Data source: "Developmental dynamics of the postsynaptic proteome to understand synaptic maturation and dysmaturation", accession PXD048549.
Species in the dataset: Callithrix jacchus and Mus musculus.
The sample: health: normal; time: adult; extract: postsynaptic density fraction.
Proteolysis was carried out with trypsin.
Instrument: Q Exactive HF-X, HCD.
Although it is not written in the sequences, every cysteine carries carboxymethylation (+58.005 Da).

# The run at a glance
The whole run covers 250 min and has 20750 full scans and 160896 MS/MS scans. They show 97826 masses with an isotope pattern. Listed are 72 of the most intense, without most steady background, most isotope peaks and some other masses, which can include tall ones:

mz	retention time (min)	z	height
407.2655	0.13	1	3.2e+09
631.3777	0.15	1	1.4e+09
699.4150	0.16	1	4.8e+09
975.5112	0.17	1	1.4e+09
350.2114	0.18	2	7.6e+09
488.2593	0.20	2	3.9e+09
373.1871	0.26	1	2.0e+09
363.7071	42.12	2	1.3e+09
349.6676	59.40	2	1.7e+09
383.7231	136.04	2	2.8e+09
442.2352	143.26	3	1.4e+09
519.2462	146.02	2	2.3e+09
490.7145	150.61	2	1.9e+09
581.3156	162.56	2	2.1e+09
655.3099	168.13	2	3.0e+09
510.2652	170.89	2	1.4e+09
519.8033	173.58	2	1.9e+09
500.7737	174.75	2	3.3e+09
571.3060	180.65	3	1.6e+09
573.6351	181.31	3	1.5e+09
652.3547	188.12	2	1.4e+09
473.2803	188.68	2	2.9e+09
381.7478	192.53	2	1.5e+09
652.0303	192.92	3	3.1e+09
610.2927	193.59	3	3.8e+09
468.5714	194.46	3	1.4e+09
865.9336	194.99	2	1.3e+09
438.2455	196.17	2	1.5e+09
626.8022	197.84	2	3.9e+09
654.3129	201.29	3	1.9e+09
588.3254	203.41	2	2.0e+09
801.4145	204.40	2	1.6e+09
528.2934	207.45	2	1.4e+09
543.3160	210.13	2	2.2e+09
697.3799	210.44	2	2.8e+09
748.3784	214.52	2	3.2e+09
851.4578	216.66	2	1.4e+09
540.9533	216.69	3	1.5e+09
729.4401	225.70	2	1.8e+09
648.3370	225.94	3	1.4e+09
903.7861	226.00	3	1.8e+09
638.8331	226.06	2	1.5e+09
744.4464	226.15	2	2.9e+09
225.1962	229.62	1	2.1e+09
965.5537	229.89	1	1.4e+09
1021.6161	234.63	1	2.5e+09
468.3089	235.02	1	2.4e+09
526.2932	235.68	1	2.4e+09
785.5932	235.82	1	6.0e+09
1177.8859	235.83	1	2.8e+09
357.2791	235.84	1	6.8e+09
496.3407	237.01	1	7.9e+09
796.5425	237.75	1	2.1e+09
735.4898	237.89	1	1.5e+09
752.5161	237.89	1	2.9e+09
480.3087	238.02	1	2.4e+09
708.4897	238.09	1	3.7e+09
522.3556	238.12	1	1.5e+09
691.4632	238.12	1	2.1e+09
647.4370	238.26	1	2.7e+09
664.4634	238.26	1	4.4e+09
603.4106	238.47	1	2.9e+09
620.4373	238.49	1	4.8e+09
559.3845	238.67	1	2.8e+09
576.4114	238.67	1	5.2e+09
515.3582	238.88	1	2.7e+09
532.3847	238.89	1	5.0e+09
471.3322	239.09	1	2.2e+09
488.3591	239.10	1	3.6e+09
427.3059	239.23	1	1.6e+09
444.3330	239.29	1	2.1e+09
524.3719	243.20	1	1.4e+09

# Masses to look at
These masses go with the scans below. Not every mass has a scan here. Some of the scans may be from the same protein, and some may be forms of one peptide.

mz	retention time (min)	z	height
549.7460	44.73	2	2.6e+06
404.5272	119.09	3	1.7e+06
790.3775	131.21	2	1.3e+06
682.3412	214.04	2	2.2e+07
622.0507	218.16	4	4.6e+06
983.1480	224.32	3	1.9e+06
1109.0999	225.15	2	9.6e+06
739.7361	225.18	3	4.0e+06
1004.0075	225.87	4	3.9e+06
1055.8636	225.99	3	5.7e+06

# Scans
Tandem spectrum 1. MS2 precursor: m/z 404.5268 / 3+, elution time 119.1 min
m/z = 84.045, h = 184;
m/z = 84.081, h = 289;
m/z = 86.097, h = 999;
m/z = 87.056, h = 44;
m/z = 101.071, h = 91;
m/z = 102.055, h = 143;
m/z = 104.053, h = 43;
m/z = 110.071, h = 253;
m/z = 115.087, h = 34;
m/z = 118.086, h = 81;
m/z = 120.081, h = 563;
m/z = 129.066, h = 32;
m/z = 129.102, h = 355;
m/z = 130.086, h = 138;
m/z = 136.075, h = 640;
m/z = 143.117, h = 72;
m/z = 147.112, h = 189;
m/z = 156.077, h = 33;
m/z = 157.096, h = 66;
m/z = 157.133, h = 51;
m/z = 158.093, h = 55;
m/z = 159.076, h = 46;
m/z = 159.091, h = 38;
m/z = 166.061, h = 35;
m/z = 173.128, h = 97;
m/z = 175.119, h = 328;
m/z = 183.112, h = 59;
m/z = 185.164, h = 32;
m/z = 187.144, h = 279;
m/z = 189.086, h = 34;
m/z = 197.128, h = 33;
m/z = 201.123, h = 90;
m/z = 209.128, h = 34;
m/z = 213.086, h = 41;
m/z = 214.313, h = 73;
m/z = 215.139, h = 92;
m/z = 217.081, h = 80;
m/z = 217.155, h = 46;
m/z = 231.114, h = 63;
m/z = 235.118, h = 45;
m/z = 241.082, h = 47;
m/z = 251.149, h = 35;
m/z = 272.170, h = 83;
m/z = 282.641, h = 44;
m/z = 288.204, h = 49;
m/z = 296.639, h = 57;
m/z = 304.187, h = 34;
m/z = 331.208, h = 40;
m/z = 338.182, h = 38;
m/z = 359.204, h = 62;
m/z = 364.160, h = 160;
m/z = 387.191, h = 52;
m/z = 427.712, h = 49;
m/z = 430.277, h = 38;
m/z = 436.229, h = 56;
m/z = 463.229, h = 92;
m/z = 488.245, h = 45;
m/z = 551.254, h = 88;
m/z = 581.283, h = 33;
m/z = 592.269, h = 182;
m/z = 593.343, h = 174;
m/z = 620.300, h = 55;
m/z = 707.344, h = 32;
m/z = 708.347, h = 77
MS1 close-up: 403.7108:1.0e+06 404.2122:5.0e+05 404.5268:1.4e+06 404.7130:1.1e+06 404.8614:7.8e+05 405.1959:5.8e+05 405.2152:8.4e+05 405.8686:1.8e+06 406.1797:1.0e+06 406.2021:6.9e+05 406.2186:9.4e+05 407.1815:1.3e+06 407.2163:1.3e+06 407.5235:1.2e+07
Peptide call: none found

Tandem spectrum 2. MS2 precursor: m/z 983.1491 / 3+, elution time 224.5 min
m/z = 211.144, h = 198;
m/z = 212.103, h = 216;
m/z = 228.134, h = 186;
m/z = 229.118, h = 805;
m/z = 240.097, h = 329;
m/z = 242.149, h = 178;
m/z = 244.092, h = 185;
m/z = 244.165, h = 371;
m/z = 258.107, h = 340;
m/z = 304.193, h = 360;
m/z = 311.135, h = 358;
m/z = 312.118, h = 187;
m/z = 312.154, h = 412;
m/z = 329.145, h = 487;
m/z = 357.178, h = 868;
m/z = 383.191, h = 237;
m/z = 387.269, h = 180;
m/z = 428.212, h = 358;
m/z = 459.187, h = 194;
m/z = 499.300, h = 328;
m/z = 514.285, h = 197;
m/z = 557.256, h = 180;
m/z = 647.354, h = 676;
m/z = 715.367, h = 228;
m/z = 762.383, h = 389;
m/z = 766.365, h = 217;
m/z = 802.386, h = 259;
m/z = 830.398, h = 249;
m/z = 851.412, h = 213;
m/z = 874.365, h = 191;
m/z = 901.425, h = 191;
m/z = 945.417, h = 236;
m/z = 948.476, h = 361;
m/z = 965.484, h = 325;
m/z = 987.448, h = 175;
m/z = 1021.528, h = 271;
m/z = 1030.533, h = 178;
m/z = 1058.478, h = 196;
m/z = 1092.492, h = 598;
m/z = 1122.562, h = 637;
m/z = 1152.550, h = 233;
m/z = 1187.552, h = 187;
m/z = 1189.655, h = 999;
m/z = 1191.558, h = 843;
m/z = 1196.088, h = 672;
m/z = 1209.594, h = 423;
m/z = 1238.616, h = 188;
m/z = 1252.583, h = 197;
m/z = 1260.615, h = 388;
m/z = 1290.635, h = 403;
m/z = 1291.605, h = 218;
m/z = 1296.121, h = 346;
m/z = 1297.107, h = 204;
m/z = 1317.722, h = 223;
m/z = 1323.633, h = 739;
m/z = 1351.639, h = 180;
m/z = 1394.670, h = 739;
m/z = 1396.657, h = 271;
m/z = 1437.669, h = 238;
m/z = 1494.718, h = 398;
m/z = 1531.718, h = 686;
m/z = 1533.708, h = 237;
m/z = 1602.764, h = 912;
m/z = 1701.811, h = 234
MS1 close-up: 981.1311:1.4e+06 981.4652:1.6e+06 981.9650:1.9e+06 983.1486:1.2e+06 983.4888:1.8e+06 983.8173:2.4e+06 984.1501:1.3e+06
Peptide call: VEQAEFSDLNLVAHANGGFSVDMEVLR
P(correct): 0.99
Fragment annotation: 228.134 internal LN; 229.118 b2; 240.097 internal EQ-18; 258.107 internal EQ; 311.135 internal EQA-18; 329.145 internal EQA; 357.178 b3; 387.269 y3; 428.212 b4; 557.256 b5; 647.354 y5; 762.383 y6; 766.365 y14^2; 851.412 y16^2; 948.476 y8; 1021.528 y19^2; 1122.562 y21^2; 1152.550 y10; 1196.088 y22^2; 1209.594 y11; 1260.615 y23^2; 1296.121 y24^2; 1323.633 y12; 1351.639 y25-17^2; 1394.670 y13; 1531.718 y14; 1602.764 y15; 1701.811 y16

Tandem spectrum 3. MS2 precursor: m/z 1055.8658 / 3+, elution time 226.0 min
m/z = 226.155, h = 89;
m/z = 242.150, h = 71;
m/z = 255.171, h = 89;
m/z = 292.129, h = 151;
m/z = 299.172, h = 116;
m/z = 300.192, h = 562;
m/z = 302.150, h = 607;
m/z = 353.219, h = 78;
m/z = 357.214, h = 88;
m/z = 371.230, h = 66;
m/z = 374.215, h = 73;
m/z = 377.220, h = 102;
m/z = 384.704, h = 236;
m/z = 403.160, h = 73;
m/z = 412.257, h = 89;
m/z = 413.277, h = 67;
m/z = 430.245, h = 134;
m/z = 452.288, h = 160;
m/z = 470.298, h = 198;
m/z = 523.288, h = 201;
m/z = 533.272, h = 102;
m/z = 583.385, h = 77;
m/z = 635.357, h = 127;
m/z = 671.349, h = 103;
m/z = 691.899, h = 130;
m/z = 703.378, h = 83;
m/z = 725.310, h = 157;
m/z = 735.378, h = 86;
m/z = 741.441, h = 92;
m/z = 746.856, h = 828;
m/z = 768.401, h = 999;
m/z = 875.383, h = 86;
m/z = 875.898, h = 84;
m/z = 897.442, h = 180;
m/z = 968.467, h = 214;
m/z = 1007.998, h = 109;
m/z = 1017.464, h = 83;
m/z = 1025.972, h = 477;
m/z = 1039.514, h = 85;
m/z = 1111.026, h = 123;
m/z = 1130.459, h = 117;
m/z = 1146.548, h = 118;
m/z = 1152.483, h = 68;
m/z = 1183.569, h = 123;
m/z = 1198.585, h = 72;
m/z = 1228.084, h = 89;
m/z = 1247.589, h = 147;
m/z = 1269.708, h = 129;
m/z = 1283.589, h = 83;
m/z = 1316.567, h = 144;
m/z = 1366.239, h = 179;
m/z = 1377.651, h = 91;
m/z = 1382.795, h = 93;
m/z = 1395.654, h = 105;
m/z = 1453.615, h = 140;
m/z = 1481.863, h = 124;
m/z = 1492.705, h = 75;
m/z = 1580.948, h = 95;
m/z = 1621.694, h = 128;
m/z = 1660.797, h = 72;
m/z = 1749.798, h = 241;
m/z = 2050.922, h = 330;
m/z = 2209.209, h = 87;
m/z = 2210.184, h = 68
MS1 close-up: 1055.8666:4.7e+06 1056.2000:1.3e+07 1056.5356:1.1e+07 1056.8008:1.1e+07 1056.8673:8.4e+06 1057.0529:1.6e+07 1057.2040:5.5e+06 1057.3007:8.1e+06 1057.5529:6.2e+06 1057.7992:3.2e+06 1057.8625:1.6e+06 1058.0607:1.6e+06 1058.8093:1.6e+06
Peptide call: SLVIGLQYAGIPSVNSLHSVYNFCDKPW
P(correct): 0.90
Fragment annotation: 242.150 internal AGI; 292.129 internal YAG; 299.172 internal GLQ; 300.192 b3; 302.150 y2; 412.257 internal IGLQ; 413.277 b4; 430.245 y3; 452.288 b5-18; 470.298 b5; 583.385 b6; 875.383 y14-18^2; 1017.464 y17-17^2; 1025.972 y17^2; 1111.026 y19^2; 1130.459 y8; 1146.548 y20^2; 1228.084 y21^2; 1283.589 y22-17^2; 1316.567 y10; 1453.615 y11; 2050.922 y17

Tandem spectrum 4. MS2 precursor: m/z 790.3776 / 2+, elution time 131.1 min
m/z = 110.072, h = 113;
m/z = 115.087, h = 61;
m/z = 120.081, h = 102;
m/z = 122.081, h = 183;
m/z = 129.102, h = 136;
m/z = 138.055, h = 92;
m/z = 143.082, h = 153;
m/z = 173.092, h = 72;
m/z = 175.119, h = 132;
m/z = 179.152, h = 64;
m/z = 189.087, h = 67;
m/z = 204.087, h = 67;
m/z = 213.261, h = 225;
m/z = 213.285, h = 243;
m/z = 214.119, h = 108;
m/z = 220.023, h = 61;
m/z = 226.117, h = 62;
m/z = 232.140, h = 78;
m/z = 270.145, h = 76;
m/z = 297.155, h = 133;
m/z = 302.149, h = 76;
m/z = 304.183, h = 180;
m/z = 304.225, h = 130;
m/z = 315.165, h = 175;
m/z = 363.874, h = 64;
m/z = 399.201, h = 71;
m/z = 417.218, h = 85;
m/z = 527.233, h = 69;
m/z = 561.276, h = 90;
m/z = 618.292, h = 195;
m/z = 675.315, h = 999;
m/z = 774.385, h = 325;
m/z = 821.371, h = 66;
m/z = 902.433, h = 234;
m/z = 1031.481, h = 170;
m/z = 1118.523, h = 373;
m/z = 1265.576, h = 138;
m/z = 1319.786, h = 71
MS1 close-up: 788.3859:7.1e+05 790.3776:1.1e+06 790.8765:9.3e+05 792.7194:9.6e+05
Peptide call: AAATFSEQVGGGSGGAGR
P(correct): 0.99
Fragment annotation: 115.087 a2; 120.081 imm. F; 143.082 b2; 173.092 internal AT; 175.119 y1; 214.119 b3; 232.140 y2; 297.155 b4-18; 315.165 b4; 417.218 y5; 561.276 y7; 618.292 y8; 675.315 y9; 774.385 y10; 902.433 y11; 1031.481 y12; 1118.523 y13; 1265.576 y14

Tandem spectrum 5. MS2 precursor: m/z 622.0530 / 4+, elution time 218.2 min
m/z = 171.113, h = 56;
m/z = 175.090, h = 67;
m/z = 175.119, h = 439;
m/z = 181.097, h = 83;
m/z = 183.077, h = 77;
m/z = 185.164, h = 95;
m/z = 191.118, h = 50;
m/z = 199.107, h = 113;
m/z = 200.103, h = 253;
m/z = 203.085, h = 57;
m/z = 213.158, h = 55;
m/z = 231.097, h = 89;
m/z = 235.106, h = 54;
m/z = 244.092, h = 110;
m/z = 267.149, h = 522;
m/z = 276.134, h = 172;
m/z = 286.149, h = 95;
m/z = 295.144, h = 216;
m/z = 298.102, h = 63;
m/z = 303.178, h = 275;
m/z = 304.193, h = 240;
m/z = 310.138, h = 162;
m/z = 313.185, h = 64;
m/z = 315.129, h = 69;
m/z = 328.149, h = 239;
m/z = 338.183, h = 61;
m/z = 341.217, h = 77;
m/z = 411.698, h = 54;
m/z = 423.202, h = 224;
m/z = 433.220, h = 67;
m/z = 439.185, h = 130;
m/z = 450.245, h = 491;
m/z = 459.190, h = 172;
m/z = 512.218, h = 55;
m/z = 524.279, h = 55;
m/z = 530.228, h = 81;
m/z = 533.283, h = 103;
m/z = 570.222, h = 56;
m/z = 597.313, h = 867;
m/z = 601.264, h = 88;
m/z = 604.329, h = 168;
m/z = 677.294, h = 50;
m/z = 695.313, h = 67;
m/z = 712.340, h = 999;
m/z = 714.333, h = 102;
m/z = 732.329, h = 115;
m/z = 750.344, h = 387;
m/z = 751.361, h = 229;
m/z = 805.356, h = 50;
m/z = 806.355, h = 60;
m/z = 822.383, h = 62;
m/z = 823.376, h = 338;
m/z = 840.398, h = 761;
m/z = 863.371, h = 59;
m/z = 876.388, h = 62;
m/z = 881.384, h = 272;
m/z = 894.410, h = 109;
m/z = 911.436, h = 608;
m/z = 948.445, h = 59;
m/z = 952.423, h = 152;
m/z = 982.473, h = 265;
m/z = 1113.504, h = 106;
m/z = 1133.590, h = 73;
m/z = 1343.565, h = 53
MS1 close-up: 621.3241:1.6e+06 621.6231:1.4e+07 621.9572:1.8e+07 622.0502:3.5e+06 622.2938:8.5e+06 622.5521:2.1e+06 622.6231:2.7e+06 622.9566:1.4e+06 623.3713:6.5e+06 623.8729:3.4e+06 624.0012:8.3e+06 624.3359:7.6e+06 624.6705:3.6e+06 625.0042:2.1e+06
Peptide call: SLHSVYNFCDKPWVFAQMVR
P(correct): 0.50
Fragment annotation: 175.119 y1; 267.149 y4^2; 338.183 b3; 524.279 b5; 533.283 y4; 604.329 y5; 948.445 b8; 1133.590 y9

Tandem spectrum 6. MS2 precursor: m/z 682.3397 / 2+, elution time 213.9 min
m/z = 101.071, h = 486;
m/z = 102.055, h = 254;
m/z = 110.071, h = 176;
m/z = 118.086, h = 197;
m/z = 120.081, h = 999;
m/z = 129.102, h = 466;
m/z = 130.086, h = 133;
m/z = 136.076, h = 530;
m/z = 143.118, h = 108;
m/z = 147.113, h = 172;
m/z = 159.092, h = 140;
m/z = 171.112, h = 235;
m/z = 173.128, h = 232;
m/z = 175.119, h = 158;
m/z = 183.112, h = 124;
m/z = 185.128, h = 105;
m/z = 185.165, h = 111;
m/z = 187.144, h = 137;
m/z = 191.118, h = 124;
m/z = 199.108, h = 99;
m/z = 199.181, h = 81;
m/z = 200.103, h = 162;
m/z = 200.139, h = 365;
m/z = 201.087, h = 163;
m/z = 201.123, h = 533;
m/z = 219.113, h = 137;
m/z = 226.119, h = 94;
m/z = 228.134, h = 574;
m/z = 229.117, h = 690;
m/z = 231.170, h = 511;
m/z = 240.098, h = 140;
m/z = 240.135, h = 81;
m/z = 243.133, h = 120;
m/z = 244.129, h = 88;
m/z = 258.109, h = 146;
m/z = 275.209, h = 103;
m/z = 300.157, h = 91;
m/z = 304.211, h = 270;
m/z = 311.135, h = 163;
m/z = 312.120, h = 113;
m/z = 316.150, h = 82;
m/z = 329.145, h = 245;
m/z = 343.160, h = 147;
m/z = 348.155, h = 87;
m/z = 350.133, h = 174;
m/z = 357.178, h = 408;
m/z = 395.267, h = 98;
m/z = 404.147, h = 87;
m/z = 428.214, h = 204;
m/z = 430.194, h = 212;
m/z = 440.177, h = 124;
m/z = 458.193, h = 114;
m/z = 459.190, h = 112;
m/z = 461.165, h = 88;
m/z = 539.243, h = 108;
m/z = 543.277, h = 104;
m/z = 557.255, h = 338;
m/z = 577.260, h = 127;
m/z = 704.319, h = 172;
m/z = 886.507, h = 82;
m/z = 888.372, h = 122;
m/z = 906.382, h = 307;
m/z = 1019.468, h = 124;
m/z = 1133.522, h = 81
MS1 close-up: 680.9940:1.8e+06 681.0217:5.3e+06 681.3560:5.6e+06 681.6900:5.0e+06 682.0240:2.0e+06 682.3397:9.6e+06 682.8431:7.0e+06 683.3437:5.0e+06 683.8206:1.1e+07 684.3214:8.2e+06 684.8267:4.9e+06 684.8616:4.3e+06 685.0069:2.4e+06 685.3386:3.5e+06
Against scan 2, the neutral mass is about 1583.76 Da lighter. Recurring here: that scan's b2, b3, b4 and b5.
Peptide call: VEQAEFSDLNLV
P(correct): 0.99
Fragment annotation: 101.071 imm. Q; 102.055 imm. E; 118.086 y1; 120.081 imm. F; 201.123 a2; 229.117 b2; 231.170 y2; 311.135 internal EQA-18; 316.150 internal SDL; 329.145 internal EQA; 343.160 internal DLN; 348.155 internal AEF; 350.133 internal FSD; 357.178 b3; 428.214 b4; 430.194 internal SDLN; 539.243 b5-18; 557.255 b5; 704.319 b6; 888.372 b8-18; 906.382 b8; 1019.468 b9; 1133.522 b10

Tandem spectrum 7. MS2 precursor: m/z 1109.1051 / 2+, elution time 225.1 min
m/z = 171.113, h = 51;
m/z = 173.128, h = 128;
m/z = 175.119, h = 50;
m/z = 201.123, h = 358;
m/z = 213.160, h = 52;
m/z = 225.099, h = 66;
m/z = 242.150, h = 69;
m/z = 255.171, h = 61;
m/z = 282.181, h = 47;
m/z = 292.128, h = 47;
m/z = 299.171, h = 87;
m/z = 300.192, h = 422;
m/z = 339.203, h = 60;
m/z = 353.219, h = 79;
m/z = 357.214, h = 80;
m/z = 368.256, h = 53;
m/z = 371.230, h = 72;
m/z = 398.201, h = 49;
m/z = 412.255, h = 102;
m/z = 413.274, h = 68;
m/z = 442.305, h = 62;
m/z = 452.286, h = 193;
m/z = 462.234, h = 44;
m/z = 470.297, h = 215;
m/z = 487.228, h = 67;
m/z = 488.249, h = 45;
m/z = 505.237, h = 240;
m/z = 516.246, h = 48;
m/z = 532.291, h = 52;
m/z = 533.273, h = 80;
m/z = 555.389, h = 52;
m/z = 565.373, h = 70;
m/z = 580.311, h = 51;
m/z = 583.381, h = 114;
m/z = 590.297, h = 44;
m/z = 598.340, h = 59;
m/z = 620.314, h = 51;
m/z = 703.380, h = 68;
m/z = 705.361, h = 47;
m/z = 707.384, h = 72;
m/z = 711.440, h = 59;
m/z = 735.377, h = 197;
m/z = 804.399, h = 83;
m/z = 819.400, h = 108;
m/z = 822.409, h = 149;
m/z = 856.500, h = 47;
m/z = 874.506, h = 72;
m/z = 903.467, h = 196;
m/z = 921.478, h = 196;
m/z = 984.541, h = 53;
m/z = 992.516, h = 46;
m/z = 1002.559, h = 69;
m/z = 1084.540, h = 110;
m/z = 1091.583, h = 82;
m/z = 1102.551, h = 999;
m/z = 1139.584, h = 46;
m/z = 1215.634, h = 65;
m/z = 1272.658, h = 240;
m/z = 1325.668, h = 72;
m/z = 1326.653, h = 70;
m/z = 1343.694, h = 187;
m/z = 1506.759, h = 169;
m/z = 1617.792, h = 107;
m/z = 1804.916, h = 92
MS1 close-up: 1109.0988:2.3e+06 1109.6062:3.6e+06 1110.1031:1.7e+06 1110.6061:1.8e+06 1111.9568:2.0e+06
Against scan 3, the neutral mass is about 948.38 Da lighter. The peaks in common include that scan's b3, b4, b5 and b6. Moved by the same mass: that scan's y11 to 505.237 (y4 here), y17 to 1102.551 (y10 here).
Peptide call: SLVIGLQYAGIPSVNSLHSVY
P(correct): 0.99
Fragment annotation: 171.113 internal IG; 173.128 a2; 201.123 b2; 213.160 internal LV; 225.099 internal HS; 242.150 internal LQ; 282.181 b3-18; 292.128 internal QY; 299.171 internal GLQ; 300.192 b3; 339.203 internal AGIP; 398.201 internal PSVN; 412.255 internal IGLQ; 413.274 b4; 442.305 a5; 452.286 b5-18; 462.234 internal GLQY; 470.297 b5; 487.228 y4-18; 505.237 y4; 555.389 a6; 565.373 b6-18; 583.381 b6; 705.361 y6; 711.440 b7; 819.400 y7; 856.500 b8-18; 874.506 b8; 984.541 b10-18; 1002.559 b10; 1084.540 y10-18; 1102.551 y10; 1215.634 y11; 1272.658 y12; 1343.694 y13; 1506.759 y14; 1617.792 y15-17; 1804.916 y17

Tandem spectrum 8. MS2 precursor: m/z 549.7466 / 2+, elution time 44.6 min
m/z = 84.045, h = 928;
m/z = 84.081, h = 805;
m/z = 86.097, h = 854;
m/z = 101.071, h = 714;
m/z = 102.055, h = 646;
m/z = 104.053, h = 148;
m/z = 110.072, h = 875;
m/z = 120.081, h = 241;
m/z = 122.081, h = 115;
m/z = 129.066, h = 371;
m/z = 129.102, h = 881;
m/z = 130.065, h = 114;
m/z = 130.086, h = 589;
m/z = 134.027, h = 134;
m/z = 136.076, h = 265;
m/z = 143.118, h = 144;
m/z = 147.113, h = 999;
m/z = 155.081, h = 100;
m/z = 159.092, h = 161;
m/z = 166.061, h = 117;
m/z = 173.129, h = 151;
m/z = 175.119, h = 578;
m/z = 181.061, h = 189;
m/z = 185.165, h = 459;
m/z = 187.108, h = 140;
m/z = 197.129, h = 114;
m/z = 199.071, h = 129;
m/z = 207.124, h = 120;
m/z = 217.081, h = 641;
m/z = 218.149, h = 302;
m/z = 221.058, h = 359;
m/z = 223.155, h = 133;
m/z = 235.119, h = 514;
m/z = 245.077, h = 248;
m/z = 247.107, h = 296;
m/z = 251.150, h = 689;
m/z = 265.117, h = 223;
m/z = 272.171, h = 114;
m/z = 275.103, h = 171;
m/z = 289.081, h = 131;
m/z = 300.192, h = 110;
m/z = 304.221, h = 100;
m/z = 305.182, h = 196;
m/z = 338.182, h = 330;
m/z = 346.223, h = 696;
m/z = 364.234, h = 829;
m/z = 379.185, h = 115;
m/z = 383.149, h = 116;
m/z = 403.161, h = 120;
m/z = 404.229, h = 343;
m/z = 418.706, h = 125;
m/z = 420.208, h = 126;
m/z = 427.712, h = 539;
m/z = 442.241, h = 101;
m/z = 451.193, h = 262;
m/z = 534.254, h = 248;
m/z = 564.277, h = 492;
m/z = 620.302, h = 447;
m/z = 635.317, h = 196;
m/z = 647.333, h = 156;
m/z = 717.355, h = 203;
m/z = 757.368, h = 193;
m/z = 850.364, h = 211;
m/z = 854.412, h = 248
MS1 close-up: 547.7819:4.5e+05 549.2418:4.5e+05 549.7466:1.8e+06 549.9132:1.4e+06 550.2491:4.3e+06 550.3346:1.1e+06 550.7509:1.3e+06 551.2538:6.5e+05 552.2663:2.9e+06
Peptide call: DEPHTDWAK
P(correct): 0.99
Fragment annotation: 84.045 imm. E-18; 84.081 imm. K-17; 102.055 imm. E; 110.072 imm. H; 129.102 y1-18; 130.086 y1-17; 147.113 y1; 159.092 imm. W; 217.081 a2; 218.149 y2; 245.077 b2; 379.185 y6^2; 403.161 internal TDW; 404.229 y3; 418.706 y7-18^2; 427.712 y7^2; 451.193 internal PHTD; 620.302 y5; 757.368 y6; 854.412 y7

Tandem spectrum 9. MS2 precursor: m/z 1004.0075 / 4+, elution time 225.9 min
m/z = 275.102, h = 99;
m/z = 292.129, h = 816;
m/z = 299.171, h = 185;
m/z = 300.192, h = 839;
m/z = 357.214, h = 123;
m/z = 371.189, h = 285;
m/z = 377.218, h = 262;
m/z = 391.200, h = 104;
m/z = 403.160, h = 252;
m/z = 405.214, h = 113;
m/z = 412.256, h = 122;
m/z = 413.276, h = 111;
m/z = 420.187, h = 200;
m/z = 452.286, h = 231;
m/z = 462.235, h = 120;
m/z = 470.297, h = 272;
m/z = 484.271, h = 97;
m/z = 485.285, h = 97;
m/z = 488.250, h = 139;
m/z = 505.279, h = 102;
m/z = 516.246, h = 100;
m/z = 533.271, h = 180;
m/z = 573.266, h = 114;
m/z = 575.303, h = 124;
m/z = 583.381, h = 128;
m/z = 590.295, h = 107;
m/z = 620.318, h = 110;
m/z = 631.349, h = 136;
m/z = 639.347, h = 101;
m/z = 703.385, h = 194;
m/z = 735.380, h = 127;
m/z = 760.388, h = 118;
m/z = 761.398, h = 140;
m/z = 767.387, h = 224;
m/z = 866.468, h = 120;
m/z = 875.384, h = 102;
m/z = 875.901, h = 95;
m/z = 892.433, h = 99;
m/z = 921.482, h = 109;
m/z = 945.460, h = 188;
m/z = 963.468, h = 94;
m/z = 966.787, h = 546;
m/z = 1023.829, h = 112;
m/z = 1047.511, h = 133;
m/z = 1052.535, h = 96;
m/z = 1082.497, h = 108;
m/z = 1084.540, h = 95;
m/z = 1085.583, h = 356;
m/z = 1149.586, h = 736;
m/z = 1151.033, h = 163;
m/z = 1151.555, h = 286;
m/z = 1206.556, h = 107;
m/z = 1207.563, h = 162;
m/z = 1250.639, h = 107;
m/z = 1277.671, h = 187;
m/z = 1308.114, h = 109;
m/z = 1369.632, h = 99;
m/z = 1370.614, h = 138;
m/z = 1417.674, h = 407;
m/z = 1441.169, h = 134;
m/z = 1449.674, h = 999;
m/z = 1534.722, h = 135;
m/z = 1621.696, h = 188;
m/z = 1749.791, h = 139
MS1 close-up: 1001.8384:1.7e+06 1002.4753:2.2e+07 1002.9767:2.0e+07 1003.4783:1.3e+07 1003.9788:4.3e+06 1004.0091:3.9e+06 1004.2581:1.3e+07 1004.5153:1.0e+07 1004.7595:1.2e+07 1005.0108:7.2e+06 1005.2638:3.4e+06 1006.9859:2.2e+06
Against scan 3, this peptide measures about 847.43 Da heavier. Recurring here: scan 3's b3, b4, b5 and b6. Shifted by that mass, divided by the ion's charge: that scan's y2 to 1149.586 (y9 here), y3 to 1277.671 (y10 here), y17^2 to 1449.674 (y24^2 here).
Peptide call: SLVIGLQYAGIPSVNSLHSVYNFCDKPWVFAQM(+15.99)VR
P(correct): 0.90
Fragment annotation: 292.129 internal QY; 299.171 internal GLQ; 300.192 b3; 405.214 internal LQY; 412.256 internal IGLQ; 413.276 b4; 420.187 internal QYAG; 452.286 b5-18; 462.235 internal GLQY; 470.297 b5; 485.285 y4-64; 575.303 y9^2; 583.381 b6; 620.318 y5; 639.347 y10^2; 703.385 y6-64; 767.387 y6; 966.787 y24^3; 1052.535 y8; 1082.497 y17^2; 1085.583 y9-64; 1149.586 y9; 1151.033 y18^2; 1207.563 y19^2; 1277.671 y10; 1308.114 y21^2; 1441.169 y24-17^2; 1449.674 y24^2

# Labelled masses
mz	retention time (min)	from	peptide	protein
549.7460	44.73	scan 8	DEPHTDWAK	SYN1 (or a close relative)
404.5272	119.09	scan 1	unassigned	-
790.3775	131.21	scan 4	AAATFSEQVGGGSGGAGR	SYN1
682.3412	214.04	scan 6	VEQAEFSDLNLV	SYN1
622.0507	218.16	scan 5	SLHSVYNFCDKPWVFAQMVR (uncertain)	SYN1, if the peptide is right
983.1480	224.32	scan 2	VEQAEFSDLNLVAHANGGFSVDMEVLR	SYN1
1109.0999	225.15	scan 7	SLVIGLQYAGIPSVNSLHSVY	SYN1
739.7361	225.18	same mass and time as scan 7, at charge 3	SLVIGLQYAGIPSVNSLHSVY	SYN1
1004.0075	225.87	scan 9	SLVIGLQYAGIPSVNSLHSVYNFCDKPWVFAQM(+15.99)VR	SYN1
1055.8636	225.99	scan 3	SLVIGLQYAGIPSVNSLHSVYNFCDKPW	SYN1

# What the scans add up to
- Scans 2, 3, 4, 6, 7, 8 and 9: 7 peptides of Synapsin-1 (SYN1, U3EAG2). These scans cover residues 91-108, 120-128, 143-169 and 200-234 of its 706 residues. 1 of the peptides could also come from a close relative. Scan 5 may belong here too.